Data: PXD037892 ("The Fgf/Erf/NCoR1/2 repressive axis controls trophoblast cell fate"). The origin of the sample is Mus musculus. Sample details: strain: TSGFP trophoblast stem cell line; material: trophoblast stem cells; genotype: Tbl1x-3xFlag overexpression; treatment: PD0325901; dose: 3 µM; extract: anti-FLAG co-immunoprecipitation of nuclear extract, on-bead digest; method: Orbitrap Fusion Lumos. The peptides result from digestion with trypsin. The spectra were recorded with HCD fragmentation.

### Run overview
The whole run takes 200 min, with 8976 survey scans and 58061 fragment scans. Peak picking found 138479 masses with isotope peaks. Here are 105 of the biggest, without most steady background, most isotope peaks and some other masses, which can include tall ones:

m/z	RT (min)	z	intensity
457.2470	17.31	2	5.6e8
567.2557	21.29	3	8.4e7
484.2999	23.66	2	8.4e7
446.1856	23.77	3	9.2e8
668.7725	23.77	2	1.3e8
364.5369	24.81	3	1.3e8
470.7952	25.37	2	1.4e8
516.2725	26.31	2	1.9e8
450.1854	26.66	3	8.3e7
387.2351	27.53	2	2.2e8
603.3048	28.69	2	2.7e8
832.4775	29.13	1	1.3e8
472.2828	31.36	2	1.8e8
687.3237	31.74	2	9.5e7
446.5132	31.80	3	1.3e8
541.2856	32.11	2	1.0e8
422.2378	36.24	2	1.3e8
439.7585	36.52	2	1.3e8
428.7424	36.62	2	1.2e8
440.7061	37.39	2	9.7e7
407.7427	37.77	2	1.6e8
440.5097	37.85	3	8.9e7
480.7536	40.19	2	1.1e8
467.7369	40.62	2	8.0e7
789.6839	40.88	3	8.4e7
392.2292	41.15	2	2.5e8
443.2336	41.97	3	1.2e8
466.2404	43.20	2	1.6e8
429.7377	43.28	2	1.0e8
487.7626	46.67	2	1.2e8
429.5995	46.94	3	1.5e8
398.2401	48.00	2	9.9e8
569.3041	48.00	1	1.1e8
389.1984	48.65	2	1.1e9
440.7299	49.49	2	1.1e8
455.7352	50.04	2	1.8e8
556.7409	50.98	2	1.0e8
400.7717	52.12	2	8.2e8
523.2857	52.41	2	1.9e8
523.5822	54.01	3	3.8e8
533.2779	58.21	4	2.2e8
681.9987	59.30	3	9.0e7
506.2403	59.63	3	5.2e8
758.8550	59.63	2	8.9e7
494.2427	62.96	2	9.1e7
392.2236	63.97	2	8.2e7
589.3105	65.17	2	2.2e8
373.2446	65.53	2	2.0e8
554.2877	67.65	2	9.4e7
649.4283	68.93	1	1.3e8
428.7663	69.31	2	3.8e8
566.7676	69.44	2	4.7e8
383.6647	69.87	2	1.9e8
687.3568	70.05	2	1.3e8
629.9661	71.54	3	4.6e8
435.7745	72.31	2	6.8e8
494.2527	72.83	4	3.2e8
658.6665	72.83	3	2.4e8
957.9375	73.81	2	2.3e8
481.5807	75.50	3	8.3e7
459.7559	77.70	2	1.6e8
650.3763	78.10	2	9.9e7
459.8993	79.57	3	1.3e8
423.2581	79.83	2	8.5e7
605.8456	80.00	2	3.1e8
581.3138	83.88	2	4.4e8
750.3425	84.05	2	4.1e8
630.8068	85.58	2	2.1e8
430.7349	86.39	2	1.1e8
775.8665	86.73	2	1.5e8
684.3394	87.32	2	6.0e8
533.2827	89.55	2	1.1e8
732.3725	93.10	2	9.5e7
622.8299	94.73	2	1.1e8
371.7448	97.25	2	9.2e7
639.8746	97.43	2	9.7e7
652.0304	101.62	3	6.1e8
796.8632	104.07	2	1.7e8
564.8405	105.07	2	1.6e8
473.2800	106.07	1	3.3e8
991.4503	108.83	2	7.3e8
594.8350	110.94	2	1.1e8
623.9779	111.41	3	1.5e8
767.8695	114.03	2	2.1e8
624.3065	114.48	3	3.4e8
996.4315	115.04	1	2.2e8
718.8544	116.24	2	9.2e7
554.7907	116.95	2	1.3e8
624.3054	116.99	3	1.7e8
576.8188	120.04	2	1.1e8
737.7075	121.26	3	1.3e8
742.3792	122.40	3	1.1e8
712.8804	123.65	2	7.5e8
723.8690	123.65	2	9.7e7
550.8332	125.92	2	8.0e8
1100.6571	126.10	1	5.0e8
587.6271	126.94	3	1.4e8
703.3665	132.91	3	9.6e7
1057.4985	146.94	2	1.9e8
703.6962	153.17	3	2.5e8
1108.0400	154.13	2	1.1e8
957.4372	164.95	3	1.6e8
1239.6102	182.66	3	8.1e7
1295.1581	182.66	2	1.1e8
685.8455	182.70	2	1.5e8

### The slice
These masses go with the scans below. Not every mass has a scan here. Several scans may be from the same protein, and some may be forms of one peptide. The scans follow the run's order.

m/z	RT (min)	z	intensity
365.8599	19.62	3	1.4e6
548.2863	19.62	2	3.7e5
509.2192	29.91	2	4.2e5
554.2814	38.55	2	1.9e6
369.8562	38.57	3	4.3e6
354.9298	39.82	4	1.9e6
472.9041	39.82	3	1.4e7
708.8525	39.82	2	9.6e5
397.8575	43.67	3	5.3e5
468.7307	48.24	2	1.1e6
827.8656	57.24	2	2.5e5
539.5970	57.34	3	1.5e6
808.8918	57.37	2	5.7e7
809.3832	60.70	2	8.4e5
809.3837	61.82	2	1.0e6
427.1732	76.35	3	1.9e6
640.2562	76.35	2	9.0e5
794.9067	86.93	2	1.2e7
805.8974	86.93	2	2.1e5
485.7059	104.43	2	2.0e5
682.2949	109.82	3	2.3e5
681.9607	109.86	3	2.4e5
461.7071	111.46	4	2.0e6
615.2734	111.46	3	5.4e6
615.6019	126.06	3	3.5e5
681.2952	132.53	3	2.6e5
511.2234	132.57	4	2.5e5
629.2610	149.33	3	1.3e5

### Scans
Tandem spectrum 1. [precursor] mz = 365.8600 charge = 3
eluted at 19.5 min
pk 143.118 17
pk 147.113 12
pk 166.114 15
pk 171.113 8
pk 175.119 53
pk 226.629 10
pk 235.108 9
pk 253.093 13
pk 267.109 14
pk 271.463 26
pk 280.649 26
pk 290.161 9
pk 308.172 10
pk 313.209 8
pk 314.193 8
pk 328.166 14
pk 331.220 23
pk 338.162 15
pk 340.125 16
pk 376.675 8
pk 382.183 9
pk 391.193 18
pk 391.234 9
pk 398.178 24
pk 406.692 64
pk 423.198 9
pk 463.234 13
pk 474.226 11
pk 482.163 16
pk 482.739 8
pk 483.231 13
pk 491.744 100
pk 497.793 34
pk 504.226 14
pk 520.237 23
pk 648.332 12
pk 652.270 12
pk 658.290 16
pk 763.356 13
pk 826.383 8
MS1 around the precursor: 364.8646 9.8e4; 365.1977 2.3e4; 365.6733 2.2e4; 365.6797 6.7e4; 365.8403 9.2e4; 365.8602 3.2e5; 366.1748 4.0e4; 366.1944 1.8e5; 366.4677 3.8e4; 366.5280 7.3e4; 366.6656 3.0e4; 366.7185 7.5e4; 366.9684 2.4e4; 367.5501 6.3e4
Fragment ions: 143.118 is a2, 166.114 is y2^2, 171.113 is b2, 175.119 is y1, 253.093 is int. HD, 271.463 is y6^3, 280.649 is y4^2, 308.172 is int. GLH, 313.209 is y2-H2O, 314.193 is y2-NH3, 328.166 is y8^3, 331.220 is y2, 338.162 is y5^2, 398.178 is y6-NH3^2, 406.692 is y6^2, 423.198 is int. GLHD, 463.234 is y7^2, 482.163 is int. HDND, 482.739 is y8-H2O^2, 483.231 is y8-NH3^2, 491.744 is y8^2, 658.290 is y5-NH3
Suggested sequence: LGLHDNDRR
Conf.: 99%
Alternatives: none

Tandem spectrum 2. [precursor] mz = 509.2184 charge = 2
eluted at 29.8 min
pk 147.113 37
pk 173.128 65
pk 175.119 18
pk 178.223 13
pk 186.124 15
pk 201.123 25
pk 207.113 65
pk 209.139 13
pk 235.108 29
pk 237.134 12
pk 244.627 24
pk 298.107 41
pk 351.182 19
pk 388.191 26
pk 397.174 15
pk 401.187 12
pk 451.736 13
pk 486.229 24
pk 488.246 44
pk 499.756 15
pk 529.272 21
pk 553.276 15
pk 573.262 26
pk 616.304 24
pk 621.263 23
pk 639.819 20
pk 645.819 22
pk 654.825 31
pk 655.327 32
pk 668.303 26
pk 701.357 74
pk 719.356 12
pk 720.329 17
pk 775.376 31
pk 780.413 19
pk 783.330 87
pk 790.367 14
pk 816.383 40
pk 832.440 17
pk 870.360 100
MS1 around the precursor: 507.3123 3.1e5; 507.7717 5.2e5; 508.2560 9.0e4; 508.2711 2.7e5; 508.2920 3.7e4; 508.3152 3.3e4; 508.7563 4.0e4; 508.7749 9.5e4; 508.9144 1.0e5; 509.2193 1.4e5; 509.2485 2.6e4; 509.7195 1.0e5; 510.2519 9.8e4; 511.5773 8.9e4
Fragment ions: 147.113 is y1, 207.113 is a2, 235.108 is b2, 298.107 is y2, 397.174 is y3, 486.229 is int. DDRV, 553.276 is y4, 621.263 is b5, 668.303 is y5, 720.329 is b6, 783.330 is y6, 870.360 is y7
Suggested sequence: FSDDRVC(triox)K
Conf.: 85%
Alternatives: none

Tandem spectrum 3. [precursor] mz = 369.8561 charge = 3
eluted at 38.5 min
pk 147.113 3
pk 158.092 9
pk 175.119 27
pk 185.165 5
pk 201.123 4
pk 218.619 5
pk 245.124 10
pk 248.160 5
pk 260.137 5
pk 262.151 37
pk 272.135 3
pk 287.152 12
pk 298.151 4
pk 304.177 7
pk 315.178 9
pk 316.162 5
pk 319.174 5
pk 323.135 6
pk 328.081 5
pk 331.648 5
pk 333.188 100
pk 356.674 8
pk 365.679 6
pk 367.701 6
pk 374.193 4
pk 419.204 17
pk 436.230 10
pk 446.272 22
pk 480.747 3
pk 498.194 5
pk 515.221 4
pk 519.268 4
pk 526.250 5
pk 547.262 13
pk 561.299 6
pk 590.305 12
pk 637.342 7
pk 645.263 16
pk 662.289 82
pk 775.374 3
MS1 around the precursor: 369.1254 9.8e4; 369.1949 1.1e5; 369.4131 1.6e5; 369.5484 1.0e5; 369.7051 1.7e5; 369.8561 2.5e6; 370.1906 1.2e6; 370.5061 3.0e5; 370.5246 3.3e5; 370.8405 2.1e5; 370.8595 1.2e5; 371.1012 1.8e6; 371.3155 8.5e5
Fragment ions: 158.092 is y1-NH3, 175.119 is y1, 245.124 is y2-NH3, 262.151 is y2, 272.135 is int. RD, 287.152 is b2-NH3, 304.177 is b2, 315.178 is y3-H2O, 316.162 is y3-NH3, 323.135 is b5-NH3^2, 331.648 is b5^2, 333.188 is y3, 419.204 is b3, 446.272 is y4, 480.747 is y8^2, 515.221 is int. RDQD, 519.268 is a4, 547.262 is b4, 561.299 is y5, 645.263 is b5-NH3, 662.289 is b5, 775.374 is b6
Suggested sequence: FRDQDLASR
Conf.: 99%
Alternatives: none

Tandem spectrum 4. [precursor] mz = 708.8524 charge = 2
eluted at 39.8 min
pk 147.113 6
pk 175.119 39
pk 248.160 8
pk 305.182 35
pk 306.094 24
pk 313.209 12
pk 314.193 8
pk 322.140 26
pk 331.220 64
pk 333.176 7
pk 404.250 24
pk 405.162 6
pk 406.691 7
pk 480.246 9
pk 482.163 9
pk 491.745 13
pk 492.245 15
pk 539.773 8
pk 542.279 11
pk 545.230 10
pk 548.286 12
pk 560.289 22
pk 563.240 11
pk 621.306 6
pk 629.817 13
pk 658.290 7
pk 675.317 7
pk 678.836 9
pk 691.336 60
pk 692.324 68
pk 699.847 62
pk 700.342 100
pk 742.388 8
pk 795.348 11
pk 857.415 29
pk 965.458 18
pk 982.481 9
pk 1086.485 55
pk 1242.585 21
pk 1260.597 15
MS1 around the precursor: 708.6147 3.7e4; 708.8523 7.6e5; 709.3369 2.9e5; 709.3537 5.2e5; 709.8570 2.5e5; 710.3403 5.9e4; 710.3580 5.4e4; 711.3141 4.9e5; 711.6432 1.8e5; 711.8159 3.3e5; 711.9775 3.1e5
Relative to scan 1, the neutral mass is about 321.13 Da heavier. The peaks in common include that scan's y1, y2, y6^2 and y8^2. Shifted by that mass: scan 1's b2 to 492.245 (b5 here).
Fragment ions: 175.119 is y1, 313.209 is y2-H2O, 314.193 is y2-NH3, 322.140 is b3, 331.220 is y2, 406.691 is y6^2, 482.163 is int. HDND, 491.745 is y8^2, 492.245 is b5, 539.773 is y9-NH3^2, 542.279 is y4-H2O, 548.286 is y9^2, 560.289 is y4, 621.306 is y10-NH3^2, 629.817 is y10^2, 658.290 is y5-NH3, 675.317 is y5, 699.847 is precursor-H2O^2, 700.342 is precursor-NH3^2, 742.388 is b7, 795.348 is y6-NH3, 857.415 is b8, 965.458 is y8-NH3, 982.481 is y8, 1086.485 is b10, 1242.585 is b11
Suggested sequence: SAYLGLHDNDRR
Conf.: 99%
Alternatives: none

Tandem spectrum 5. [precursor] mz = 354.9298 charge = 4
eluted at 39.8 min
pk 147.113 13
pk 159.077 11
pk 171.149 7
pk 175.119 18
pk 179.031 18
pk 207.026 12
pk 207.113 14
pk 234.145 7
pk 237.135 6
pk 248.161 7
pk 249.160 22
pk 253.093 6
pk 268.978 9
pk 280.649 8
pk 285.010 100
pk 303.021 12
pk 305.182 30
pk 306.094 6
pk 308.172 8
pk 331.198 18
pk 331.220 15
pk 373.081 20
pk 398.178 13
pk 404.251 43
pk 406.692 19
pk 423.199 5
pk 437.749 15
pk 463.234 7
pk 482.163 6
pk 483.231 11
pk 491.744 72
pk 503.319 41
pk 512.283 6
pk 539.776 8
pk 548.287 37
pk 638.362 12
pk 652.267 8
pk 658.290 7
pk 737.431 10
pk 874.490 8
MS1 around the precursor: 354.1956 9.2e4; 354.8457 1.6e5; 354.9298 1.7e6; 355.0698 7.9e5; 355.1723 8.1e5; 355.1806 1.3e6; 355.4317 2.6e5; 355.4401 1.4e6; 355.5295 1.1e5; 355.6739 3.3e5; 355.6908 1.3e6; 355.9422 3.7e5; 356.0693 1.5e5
Same neutral mass as scan 4, in a different charge state and at about the same time. The peaks in common include that scan's y1, y2, y6^2, y8^2 and y9^2.
Fragment ions: 159.077 is b2, 175.119 is y1, 280.649 is y4^2, 308.172 is int. GLH, 331.220 is y2, 398.178 is y6-NH3^2, 406.692 is y6^2, 423.199 is int. GLHD, 463.234 is y7^2, 482.163 is int. HDND, 483.231 is y8-NH3^2, 491.744 is y8^2, 539.776 is y9-NH3^2, 548.287 is y9^2, 658.290 is y5-NH3
Suggested sequence: SAYLGLHDNDRR
Conf.: 99%
Alternatives: none

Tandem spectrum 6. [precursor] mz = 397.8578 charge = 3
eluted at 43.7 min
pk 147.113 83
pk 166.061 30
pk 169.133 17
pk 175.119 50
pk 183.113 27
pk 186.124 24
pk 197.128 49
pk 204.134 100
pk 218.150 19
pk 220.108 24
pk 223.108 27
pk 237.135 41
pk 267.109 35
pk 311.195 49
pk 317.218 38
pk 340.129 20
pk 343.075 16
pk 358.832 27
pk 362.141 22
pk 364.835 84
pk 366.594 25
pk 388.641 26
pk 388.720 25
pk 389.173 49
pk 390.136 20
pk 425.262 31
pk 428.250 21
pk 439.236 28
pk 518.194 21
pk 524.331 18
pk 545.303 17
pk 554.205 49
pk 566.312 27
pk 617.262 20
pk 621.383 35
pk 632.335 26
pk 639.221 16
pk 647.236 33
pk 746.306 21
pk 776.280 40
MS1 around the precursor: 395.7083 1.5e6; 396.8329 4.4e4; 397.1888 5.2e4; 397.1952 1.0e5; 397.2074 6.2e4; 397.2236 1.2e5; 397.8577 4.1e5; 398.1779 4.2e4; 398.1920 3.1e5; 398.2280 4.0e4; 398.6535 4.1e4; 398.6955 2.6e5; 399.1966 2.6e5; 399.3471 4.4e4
Fragment ions: 147.113 is y1, 186.124 is y2-H2O, 204.134 is y2, 237.135 is b2, 317.218 is y3, 362.141 is a3, 364.835 is y9^3, 390.136 is b3, 428.250 is y4-H2O, 518.194 is int. HE(al)LN, 617.262 is b5, 746.306 is b6
Suggested sequence: VHELNEEIGK + an aluminium ion in place of three protons (+23.958 Da) (site open)
Conf.: 90%
Alternatives: none

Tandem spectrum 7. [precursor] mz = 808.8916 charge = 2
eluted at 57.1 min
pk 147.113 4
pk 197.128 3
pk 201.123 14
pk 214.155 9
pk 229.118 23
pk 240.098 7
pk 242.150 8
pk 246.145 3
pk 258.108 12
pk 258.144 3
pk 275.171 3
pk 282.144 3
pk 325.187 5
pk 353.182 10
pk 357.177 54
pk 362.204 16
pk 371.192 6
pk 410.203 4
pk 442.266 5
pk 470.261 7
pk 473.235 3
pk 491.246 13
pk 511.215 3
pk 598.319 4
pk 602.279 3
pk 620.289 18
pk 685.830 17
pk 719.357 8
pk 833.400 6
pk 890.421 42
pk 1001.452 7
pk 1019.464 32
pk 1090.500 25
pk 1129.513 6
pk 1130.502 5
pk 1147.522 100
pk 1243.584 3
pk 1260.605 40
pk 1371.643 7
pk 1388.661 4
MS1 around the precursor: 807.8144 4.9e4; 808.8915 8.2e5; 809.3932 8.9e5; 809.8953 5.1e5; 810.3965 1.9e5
Fragment ions: 147.113 is y1, 201.123 is a2, 214.155 is int. QL-CO, 229.118 is b2, 240.098 is int. EQ-H2O, 242.150 is int. QL, 258.108 is int. EQ, 258.144 is y2-NH3, 275.171 is y2, 353.182 is int. EQL-H2O, 357.177 is b3, 362.204 is y3, 371.192 is int. EQL, 442.266 is a4, 470.261 is b4, 473.235 is y4-H2O, 491.246 is y4, 598.319 is b6, 602.279 is y5-H2O, 620.289 is y5, 685.830 is y13-H2O^2, 719.357 is y6, 833.400 is y7, 890.421 is y8, 1001.452 is y9-H2O, 1019.464 is y9, 1090.500 is y10, 1129.513 is y11-H2O, 1130.502 is y11-NH3, 1147.522 is y11, 1243.584 is y12-NH3, 1260.605 is y12, 1371.643 is y13-NH3, 1388.661 is y13
Suggested sequence: VEQLGAEGNVEESQK
Conf.: 99%
Alternatives: none

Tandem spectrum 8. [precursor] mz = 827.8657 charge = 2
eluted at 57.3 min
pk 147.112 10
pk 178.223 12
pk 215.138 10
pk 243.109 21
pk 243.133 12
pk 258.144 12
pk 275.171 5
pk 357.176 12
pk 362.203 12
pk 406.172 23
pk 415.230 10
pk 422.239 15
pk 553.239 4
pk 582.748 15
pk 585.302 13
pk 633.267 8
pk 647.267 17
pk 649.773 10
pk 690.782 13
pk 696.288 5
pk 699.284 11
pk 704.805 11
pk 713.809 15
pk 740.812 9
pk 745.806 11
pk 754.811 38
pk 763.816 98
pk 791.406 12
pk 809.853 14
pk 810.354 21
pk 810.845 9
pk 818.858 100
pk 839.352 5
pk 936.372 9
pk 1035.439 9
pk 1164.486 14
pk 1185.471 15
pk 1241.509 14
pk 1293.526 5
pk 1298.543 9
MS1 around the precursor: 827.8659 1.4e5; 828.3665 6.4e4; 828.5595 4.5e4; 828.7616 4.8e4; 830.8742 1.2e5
Relative to scan 7, this peptide measures about 37.95 Da heavier. Shared peaks include scan 7's b3, y1, y2 and y3. Shifted by that mass: that scan's y11 to 1185.471, y12 to 1298.543.
Fragment ions: 147.112 is y1, 258.144 is y2-NH3, 275.171 is y2, 357.176 is b3, 362.203 is y3, 649.773 is y12^2, 704.805 is y13-H2O^2, 713.809 is y13^2, 818.858 is precursor-H2O^2, 936.372 is b9, 1035.439 is b10, 1164.486 is b11, 1185.471 is y11, 1293.526 is b12, 1298.543 is y12
Suggested sequence: VEQLGAEGNVEESQK, carrying a calcium ion in place of two protons (+37.947 Da) at an undetermined site
Conf.: 90%
Alternatives: none

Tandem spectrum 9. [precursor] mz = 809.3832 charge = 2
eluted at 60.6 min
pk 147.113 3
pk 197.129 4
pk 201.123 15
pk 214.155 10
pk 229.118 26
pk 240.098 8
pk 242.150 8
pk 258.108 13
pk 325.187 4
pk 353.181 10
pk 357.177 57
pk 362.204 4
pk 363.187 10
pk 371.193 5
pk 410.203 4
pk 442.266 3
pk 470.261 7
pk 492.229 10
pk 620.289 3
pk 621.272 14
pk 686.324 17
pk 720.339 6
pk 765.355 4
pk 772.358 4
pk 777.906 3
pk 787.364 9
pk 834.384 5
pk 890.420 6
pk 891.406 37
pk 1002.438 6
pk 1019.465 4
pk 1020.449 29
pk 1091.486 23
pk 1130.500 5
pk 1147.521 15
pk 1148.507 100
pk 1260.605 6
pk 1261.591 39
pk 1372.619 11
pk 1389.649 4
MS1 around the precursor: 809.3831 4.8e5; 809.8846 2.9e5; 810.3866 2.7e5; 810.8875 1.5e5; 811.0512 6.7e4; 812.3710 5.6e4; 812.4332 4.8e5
Compared with scan 7, this peptide measures about 0.98 Da heavier. Shared peaks include scan 7's b2, b3, b4 and y1. Shifted by that mass: that scan's y3 to 363.187, y4 to 492.229, y5 to 621.272, y6 to 720.339, y7 to 834.384.
Fragment ions: 147.113 is y1, 201.123 is a2, 214.155 is int. QL-CO, 229.118 is b2, 240.098 is int. EQ-H2O, 242.150 is int. QL, 258.108 is int. EQ, 353.181 is int. EQL-H2O, 357.177 is b3, 363.187 is y3, 371.193 is int. EQL, 442.266 is a4, 470.261 is b4, 492.229 is y4, 621.272 is y5, 686.324 is y13-H2O^2, 720.339 is y6, 834.384 is y7, 891.406 is y8, 1002.438 is y9-H2O, 1020.449 is y9, 1091.486 is y10, 1130.500 is y11-H2O, 1148.507 is y11, 1261.591 is y12, 1372.619 is y13-NH3, 1389.649 is y13
Suggested sequence: VEQLGAEGNVEESQ(deam)K
Conf.: 95%
Alternatives: none

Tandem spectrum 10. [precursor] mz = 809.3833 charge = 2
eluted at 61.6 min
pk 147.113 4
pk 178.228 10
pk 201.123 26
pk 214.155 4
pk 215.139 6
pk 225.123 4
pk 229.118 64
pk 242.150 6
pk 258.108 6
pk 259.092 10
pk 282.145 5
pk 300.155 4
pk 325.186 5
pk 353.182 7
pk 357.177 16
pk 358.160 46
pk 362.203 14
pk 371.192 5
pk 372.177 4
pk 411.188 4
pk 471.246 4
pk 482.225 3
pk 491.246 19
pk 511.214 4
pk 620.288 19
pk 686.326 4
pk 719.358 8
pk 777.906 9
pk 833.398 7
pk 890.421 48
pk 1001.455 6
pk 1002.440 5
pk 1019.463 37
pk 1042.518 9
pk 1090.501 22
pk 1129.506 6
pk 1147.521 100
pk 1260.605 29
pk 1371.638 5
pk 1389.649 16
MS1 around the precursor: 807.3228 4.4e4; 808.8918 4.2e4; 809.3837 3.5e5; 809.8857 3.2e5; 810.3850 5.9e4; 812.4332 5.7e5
Same precursor as scan 9. A modification may sit on another residue here, which would move the fragments between the two sites. The peaks in common include that scan's b2, y1 and y13.
Fragment ions: 147.113 is y1, 201.123 is a2, 229.118 is b2, 242.150 is int. LGA, 258.108 is int. GAE, 259.092 is int. EQ(deam), 300.155 is int. Q(deam)LG, 358.160 is b3, 362.203 is y3, 371.192 is int. Q(deam)LGA, 372.177 is int. EQ(deam)L, 471.246 is b4, 491.246 is y4, 620.288 is y5, 686.326 is y13-H2O^2, 719.358 is y6, 833.398 is y7, 890.421 is y8, 1001.455 is y9-H2O, 1002.440 is y9-NH3, 1019.463 is y9, 1090.501 is y10, 1129.506 is y11-H2O, 1147.521 is y11, 1260.605 is y12, 1371.638 is y13-H2O, 1389.649 is y13
Suggested sequence: VEQ(deam)LGAEGNVEESQK
Conf.: 99%
Alternatives: none

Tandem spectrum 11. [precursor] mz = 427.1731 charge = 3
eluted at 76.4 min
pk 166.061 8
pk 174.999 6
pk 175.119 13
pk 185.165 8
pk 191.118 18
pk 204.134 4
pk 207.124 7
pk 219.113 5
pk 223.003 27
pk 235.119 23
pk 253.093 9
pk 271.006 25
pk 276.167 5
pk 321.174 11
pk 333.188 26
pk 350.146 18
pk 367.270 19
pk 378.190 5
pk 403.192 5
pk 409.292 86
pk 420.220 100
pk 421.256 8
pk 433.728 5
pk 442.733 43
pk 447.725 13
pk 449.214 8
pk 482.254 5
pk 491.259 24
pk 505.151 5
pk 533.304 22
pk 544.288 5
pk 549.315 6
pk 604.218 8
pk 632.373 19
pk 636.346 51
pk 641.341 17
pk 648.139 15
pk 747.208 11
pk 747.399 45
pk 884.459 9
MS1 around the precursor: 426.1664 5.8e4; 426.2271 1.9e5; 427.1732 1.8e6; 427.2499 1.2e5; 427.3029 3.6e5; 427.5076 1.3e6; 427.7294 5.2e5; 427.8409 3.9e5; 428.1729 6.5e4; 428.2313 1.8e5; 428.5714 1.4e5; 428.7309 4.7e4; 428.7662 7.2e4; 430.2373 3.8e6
Fragment ions: 175.119 is y1, 207.124 is int. PH-CO, 235.119 is int. PH, 253.093 is int. HD, 271.006 is a2, 276.167 is y2, 333.188 is y3, 350.146 is int. PHD, 403.192 is y4-NH3, 420.220 is y4, 433.728 is y8-H2O^2, 442.733 is y8^2, 449.214 is int. PHDV, 482.254 is y9-H2O^2, 491.259 is y9^2, 533.304 is y5, 632.373 is y6, 648.139 is b5, 747.208 is b6, 747.399 is y7, 884.459 is y8
Suggested sequence: C(mmts)C(mmts)PHDVLSGTR
Conf.: 99%
Alternatives: none

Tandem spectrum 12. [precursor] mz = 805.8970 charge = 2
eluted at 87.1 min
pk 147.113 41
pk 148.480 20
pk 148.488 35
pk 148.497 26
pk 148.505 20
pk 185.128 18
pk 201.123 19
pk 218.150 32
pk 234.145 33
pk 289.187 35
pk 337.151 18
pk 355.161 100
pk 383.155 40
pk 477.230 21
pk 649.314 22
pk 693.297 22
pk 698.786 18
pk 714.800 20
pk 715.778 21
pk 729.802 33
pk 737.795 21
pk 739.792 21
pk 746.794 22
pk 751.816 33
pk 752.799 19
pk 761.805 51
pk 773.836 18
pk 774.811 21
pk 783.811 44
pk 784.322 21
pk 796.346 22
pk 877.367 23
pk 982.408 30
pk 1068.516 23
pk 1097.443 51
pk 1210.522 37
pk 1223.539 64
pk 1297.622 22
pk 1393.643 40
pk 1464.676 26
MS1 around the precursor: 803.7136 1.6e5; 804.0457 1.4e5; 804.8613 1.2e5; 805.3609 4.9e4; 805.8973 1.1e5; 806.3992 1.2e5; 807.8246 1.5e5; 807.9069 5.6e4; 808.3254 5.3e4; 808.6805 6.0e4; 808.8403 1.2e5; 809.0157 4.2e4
Fragment ions: 147.113 is y1, 185.128 is b2, 201.123 is y2-NH3, 218.150 is y2, 289.187 is y3, 649.314 is y12^2, 1068.516 is y10, 1223.539 is b11, 1297.622 is y12, 1393.643 is b13, 1464.676 is b14
Suggested sequence: LAETQEEISAEVAAK plus a sodium ion in place of a proton (+21.982 Da), site not determined
Conf.: 90%
Alternatives: none

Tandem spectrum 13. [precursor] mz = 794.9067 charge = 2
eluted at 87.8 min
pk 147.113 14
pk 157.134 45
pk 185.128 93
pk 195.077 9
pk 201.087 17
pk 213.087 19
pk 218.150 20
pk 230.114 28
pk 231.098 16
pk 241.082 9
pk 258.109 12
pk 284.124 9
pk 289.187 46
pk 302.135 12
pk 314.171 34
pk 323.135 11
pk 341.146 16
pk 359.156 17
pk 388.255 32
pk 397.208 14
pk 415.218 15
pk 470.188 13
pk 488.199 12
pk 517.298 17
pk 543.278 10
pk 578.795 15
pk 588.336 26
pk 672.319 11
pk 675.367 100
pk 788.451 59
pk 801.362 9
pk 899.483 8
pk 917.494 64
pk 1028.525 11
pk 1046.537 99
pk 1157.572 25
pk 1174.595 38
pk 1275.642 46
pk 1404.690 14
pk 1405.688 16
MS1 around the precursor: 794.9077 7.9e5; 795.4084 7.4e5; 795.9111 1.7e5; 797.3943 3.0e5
Compared with scan 12, the neutral mass is about 21.98 Da lighter. Recurring here: scan 12's b2, y1, y2 and y3. Moved by the same mass: that scan's y10 to 1046.537, y12 to 1275.642.
Fragment ions: 147.113 is y1, 157.134 is a2, 185.128 is b2, 201.087 is int. AE, 213.087 is int. ET-H2O, 218.150 is y2, 230.114 is int. TQ, 231.098 is int. ET, 258.109 is int. QE, 284.124 is int. AET-H2O, 289.187 is y3, 302.135 is int. AET, 314.171 is b3, 341.146 is int. ETQ-H2O, 359.156 is int. ETQ, 388.255 is y4, 397.208 is b4-H2O, 415.218 is b4, 488.199 is int. ETQE, 517.298 is y5, 543.278 is b5, 578.795 is y11-H2O^2, 588.336 is y6, 672.319 is b6, 675.367 is y7, 788.451 is y8, 801.362 is b7, 899.483 is y9-H2O, 917.494 is y9, 1028.525 is y10-H2O, 1046.537 is y10, 1157.572 is y11-NH3, 1174.595 is y11, 1275.642 is y12, 1404.690 is y13, 1405.688 is y13 13C
Suggested sequence: LAETQEEISAEVAAK
Conf.: 99%
Alternatives: none

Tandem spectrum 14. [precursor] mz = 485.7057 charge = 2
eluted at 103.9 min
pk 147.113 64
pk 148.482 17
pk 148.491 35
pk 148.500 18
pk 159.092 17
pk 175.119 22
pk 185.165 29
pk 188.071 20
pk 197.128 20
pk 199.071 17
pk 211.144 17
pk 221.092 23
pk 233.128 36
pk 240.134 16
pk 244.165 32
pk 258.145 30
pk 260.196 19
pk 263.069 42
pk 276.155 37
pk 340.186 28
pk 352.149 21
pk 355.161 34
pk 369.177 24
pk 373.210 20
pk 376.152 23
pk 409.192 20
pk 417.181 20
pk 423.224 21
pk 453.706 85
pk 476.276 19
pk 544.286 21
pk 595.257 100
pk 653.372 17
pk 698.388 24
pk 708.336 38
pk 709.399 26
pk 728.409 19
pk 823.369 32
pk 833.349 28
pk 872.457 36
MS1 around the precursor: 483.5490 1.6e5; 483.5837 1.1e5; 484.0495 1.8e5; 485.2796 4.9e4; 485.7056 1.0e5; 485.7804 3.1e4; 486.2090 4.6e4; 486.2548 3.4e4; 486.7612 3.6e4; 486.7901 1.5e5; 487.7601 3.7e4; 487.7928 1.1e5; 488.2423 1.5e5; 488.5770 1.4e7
Fragment ions: 147.113 is y1, 199.071 is b2-CH4SO, 260.196 is y2, 263.069 is b2, 369.177 is b4-CH4SO, 376.152 is b3, 409.192 is y3, 453.706 is precursor-CH4SO^2, 595.257 is y5, 708.336 is y6, 823.369 is y7
Suggested sequence: M(ox)DLGEC(mmts)LK
Conf.: 99%
Alternatives: none

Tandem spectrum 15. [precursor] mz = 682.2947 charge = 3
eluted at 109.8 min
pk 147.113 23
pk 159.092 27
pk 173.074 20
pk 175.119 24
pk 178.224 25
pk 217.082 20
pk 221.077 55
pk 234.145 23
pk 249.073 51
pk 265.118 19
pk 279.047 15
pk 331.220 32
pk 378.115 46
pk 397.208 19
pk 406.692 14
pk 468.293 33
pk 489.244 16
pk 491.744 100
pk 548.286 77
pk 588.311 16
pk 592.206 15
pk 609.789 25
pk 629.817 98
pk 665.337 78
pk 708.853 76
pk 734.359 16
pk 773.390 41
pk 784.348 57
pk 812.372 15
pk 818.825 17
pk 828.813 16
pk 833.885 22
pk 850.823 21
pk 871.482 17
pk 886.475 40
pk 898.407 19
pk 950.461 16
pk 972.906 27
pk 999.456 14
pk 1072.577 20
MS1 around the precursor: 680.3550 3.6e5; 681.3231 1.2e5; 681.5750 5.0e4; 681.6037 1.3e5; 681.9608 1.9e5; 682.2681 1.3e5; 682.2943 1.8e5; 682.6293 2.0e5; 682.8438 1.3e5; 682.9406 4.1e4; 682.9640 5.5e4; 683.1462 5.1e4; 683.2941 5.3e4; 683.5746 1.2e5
Fragment ions: 175.119 is y1, 221.077 is a2, 249.073 is b2, 279.047 is int. C(mmts)E, 331.220 is y2, 378.115 is b3, 406.692 is y6^2, 491.744 is y8^2, 548.286 is y9^2, 629.817 is y10^2, 665.337 is y11^2, 708.853 is y12^2, 812.372 is y6
Suggested sequence: VC(mmts)EVC(mmts)SAYLGLHDNDRR isolated at M+3
Conf.: 90%
Alternatives: none

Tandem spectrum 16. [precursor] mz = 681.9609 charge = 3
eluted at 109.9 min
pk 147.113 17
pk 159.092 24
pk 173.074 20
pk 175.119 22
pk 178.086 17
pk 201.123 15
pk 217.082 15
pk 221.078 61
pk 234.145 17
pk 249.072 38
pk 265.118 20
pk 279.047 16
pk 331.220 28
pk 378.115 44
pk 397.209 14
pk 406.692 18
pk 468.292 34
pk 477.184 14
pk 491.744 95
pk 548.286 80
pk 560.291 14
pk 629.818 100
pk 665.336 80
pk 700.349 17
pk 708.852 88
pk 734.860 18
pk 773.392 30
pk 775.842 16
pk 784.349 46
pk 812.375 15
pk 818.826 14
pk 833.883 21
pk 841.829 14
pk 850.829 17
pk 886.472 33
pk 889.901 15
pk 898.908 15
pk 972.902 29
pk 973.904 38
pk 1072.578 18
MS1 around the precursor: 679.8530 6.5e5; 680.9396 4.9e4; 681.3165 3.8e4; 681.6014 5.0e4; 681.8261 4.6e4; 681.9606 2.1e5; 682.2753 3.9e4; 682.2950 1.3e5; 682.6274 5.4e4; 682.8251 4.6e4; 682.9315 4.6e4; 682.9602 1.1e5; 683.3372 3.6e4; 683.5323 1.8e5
Relative to scan 4, this peptide measures about 627.17 Da heavier. Recurring here: that scan's y1, y2, y4, y6^2, y8^2, y9^2 and y10^2.
Fragment ions: 175.119 is y1, 221.078 is a2, 249.072 is b2, 279.047 is int. C(mmts)E, 331.220 is y2, 378.115 is b3, 406.692 is y6^2, 477.184 is b4, 491.744 is y8^2, 548.286 is y9^2, 560.291 is y4, 629.818 is y10^2, 665.336 is y11^2, 708.852 is y12^2, 775.842 is y13-NH3^2, 784.349 is y13^2, 812.375 is y6, 833.883 is y14^2, 972.902 is y16^2
Suggested sequence: VC(mmts)EVC(triox)SAYLGLHDNDRR
Conf.: 90%
Alternatives: none

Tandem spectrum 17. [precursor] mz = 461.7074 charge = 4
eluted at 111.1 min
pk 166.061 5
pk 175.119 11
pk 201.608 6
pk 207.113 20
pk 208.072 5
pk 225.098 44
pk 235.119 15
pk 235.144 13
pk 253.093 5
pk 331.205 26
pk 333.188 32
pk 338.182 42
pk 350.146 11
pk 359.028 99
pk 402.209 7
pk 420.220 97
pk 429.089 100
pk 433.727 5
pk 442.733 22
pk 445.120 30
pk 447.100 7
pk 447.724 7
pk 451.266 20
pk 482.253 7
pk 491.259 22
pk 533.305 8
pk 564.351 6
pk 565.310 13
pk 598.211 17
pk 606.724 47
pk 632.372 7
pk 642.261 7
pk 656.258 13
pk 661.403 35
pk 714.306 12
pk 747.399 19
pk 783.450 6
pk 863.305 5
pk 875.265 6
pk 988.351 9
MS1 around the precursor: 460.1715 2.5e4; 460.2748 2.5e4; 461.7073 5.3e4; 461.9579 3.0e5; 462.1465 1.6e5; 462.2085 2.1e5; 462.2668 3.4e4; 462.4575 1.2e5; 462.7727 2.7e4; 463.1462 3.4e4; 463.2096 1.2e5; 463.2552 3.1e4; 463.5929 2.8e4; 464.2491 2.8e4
Relative to scan 11, this peptide measures about 564.30 Da heavier. The peaks in common include that scan's y1, y3, y4, y5, y6, y7, y8^2 and y9^2.
Fragment ions: 175.119 is y1, 201.608 is y4-H2O^2, 225.098 is b2, 235.119 is int. PH, 253.093 is int. HD, 333.188 is y3, 338.182 is b3, 350.146 is int. PHD, 402.209 is y4-H2O, 420.220 is y4, 433.727 is y8-H2O^2, 442.733 is y8^2, 451.266 is b4, 482.253 is y9-H2O^2, 491.259 is y9^2, 533.305 is y5, 565.310 is b5, 598.211 is b10-NH3^2, 606.724 is b10^2, 632.372 is y6, 656.258 is b11^2, 714.306 is b6, 747.399 is y7, 863.305 is b7
Suggested sequence: SHLLNC(mmts)C(mmts)PHDVLSGTR
Conf.: 99%
Alternatives: none

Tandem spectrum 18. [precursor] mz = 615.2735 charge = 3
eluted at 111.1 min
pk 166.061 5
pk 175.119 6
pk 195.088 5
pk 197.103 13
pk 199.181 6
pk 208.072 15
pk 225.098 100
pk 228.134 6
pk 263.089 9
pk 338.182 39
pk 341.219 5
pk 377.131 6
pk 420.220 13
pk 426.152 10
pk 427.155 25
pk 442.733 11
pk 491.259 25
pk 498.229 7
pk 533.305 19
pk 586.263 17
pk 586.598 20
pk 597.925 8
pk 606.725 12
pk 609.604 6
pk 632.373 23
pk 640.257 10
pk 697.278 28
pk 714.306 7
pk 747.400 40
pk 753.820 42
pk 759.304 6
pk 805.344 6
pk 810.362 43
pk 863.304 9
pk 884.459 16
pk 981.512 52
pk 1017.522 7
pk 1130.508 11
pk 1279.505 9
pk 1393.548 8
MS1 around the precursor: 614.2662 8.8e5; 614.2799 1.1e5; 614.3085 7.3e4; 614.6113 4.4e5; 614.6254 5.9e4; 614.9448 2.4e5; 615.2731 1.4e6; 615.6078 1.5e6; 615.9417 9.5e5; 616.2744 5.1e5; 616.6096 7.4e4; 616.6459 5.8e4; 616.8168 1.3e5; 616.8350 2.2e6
The same neutral mass as scan 17, in a different charge state and at about the same time. The peaks in common include that scan's b10^2, y1, y4, y5, y6, y7, y8^2 and y9^2.
Fragment ions: 175.119 is y1, 197.103 is a2, 225.098 is b2, 228.134 is int. LN, 338.182 is b3, 341.219 is int. LLN, 377.131 is int. LNC(mmts), 420.220 is y4, 442.733 is y8^2, 491.259 is y9^2, 533.305 is y5, 586.263 is y15^3, 586.598 is y15^3 13C, 606.725 is b10^2, 609.604 is precursor-NH3^3, 632.373 is y6, 640.257 is y11^2, 697.278 is y12^2, 714.306 is b6, 747.400 is y7, 753.820 is y13^2, 810.362 is y14^2, 863.304 is b7, 884.459 is y8, 981.512 is y9, 1130.508 is y10, 1279.505 is y11, 1393.548 is y12
Suggested sequence: SHLLNC(mmts)C(mmts)PHDVLSGTR
Conf.: 99%
Alternatives: none

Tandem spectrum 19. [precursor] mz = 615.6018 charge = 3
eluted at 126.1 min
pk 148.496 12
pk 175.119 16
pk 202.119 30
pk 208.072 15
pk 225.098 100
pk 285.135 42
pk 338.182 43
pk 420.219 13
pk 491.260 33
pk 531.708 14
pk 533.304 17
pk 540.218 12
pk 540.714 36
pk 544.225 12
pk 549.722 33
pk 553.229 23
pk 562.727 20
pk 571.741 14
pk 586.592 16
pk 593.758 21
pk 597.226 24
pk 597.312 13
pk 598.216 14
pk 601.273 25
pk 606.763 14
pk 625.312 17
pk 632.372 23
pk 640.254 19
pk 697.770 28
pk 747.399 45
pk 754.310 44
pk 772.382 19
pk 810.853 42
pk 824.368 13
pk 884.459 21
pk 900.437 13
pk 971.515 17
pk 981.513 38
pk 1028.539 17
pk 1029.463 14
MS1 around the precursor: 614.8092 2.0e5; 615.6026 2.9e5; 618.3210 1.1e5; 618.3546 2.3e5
Against scan 17, this peptide measures about 0.98 Da heavier. Recurring here: scan 17's b2, b3, y1, y4, y5, y6, y7 and y9^2.
Fragment ions: 175.119 is y1, 225.098 is b2, 338.182 is b3, 420.219 is y4, 491.260 is y9^2, 533.304 is y5, 586.592 is y15^3, 598.216 is b10-H2O^2, 632.372 is y6, 640.254 is y11^2, 697.770 is y12^2, 747.399 is y7, 754.310 is y13^2, 810.853 is y14^2, 884.459 is y8, 981.513 is y9
Suggested sequence: SHLLN(deam)C(mmts)C(mmts)PHDVLSGTR
Conf.: 99%
Alternatives: none

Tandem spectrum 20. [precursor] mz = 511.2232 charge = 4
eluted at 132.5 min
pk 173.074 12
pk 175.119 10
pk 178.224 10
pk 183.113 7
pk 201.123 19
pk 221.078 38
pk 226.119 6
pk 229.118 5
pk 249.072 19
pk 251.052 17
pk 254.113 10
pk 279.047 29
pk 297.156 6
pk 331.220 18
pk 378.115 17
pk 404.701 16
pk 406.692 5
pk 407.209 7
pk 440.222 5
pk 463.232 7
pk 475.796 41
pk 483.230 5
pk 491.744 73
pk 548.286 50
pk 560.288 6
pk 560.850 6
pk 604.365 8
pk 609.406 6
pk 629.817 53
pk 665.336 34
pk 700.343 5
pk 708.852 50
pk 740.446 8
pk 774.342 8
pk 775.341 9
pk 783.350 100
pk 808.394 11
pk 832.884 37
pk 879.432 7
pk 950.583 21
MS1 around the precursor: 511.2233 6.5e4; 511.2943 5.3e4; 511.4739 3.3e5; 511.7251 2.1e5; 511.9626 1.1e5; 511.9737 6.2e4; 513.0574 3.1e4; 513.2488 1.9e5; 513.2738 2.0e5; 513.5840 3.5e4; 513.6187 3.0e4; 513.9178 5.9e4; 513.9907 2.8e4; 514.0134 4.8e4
Compared with scan 16, this peptide measures about 2.00 Da lighter. Shared peaks include scan 16's y2, y4, y6^2, y8^2, y9^2, y10^2, y11^2 and y12^2. Shifted by that mass, divided by the ion's charge: that scan's y13^2 to 783.350, y14^2 to 832.884.
Fragment ions: 175.119 is y1, 201.123 is int. EV-CO, 221.078 is a2, 229.118 is int. EV, 249.072 is b2, 251.052 is int. C(mmts)E-CO, 279.047 is int. C(mmts)E, 331.220 is y2, 378.115 is b3, 406.692 is y6^2, 463.232 is y7^2, 483.230 is y8-NH3^2, 491.744 is y8^2, 548.286 is y9^2, 560.288 is y4, 629.817 is y10^2, 665.336 is y11^2, 700.343 is y12-NH3^2, 708.852 is y12^2, 774.342 is y13-H2O^2, 783.350 is y13^2, 832.884 is y14^2
Suggested sequence: VC(mmts)EVC(mmts)SAYLGLHDNDRR
Conf.: 99%
Alternatives: none

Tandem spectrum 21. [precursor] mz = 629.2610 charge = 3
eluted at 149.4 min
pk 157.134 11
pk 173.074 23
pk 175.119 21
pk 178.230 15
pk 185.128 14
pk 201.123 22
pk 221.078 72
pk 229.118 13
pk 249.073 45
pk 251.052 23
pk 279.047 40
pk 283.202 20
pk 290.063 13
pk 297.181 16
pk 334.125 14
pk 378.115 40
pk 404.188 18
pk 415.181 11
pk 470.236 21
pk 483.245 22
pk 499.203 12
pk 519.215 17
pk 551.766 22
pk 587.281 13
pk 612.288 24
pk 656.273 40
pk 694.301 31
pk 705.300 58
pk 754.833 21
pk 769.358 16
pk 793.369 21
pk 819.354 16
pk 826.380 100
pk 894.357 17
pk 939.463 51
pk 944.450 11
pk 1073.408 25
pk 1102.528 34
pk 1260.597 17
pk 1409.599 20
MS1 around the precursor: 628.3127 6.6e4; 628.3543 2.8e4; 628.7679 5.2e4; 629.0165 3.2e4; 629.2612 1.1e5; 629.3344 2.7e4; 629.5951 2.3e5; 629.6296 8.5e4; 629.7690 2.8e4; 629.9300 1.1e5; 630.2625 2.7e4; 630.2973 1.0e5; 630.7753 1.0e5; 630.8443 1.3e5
Against scan 20, the neutral mass is about 156.10 Da lighter. The peaks in common include scan 20's b2, b3 and y1. Shifted by that mass, divided by the ion's charge: that scan's y4 to 404.188 (y3 here), y9^2 to 470.236 (y8^2 here), y10^2 to 551.766 (y9^2 here), y11^2 to 587.281 (y10^2 here), y13^2 to 705.300 (y12^2 here).
Fragment ions: 175.119 is y1, 201.123 is int. EV-CO, 221.078 is a2, 229.118 is int. EV, 249.073 is b2, 251.052 is int. C(mmts)E-CO, 279.047 is int. C(mmts)E, 378.115 is b3, 404.188 is y3, 470.236 is y8^2, 519.215 is y4, 551.766 is y9^2, 587.281 is y10^2, 656.273 is y5, 705.300 is y12^2, 754.833 is y13^2, 769.358 is y6, 819.354 is y14^2, 826.380 is y7, 939.463 is y8, 1102.528 is y9, 1260.597 is y11, 1409.599 is y12
Suggested sequence: VC(mmts)EVC(mmts)SAYLGLHDNDR
Conf.: 99%
Alternatives: none

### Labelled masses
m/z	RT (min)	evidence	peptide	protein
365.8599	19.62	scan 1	LGLHDNDRR	Luc7l2 (or a close relative)
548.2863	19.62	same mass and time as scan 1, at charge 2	LGLHDNDRR	Luc7l2 (or a close relative)
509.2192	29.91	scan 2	FSDDRVC(triox)K	Luc7l2
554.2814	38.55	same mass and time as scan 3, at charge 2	FRDQDLASR	Luc7l2
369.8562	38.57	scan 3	FRDQDLASR	Luc7l2
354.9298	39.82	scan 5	SAYLGLHDNDRR	Luc7l2 (or a close relative)
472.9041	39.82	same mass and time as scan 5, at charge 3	SAYLGLHDNDRR	Luc7l2 (or a close relative)
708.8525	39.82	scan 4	SAYLGLHDNDRR	Luc7l2 (or a close relative)
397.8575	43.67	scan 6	VHELNEEIGK + an aluminium ion in place of three protons (+23.958 Da) (site open)	Luc7l2 (or a close relative)
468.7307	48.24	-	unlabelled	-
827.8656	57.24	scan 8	VEQLGAEGNVEESQK + a calcium ion in place of two protons (+37.947 Da) (site open)	Luc7l2
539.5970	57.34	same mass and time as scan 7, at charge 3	VEQLGAEGNVEESQK	Luc7l2
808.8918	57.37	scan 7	VEQLGAEGNVEESQK	Luc7l2
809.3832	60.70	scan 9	VEQLGAEGNVEESQ(deam)K	Luc7l2
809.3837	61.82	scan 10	VEQ(deam)LGAEGNVEESQK	Luc7l2
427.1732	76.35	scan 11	C(mmts)C(mmts)PHDVLSGTR	Luc7l2
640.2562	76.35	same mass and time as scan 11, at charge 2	C(mmts)C(mmts)PHDVLSGTR	Luc7l2
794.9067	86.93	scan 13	LAETQEEISAEVAAK	Luc7l2
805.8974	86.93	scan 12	LAETQEEISAEVAAK and a sodium ion in place of a proton (+21.982 Da), position not fixed by the fragments	Luc7l2
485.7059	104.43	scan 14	M(ox)DLGEC(mmts)LK	Luc7l2
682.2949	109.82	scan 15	VC(mmts)EVC(mmts)SAYLGLHDNDRR isolated at M+3	Luc7l2 (or a close relative)
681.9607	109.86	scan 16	VC(mmts)EVC(triox)SAYLGLHDNDRR	Luc7l2 (or a close relative)
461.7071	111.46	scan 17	SHLLNC(mmts)C(mmts)PHDVLSGTR	Luc7l2
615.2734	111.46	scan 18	SHLLNC(mmts)C(mmts)PHDVLSGTR	Luc7l2
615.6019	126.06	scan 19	SHLLN(deam)C(mmts)C(mmts)PHDVLSGTR	Luc7l2
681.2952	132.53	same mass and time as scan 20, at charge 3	VC(mmts)EVC(mmts)SAYLGLHDNDRR	Luc7l2 (or a close relative)
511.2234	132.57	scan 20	VC(mmts)EVC(mmts)SAYLGLHDNDRR	Luc7l2 (or a close relative)
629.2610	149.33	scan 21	VC(mmts)EVC(mmts)SAYLGLHDNDR	Luc7l2 (or a close relative)

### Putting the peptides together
- Scans 1, 2, 3, 4, 5, 6, 7, 8, 9, 10, 11, 12, 13, 14, 15, 16, 17, 18, 19, 20 and 21: 12 peptides of Putative RNA-binding protein Luc7-like 2 (Luc7l2, Q7TNC4). These scans cover residues 30-61, 108-122, 126-135, 140-154, 189-205 and 340-348 of its 392 residues. 5 of the peptides could also come from a close relative.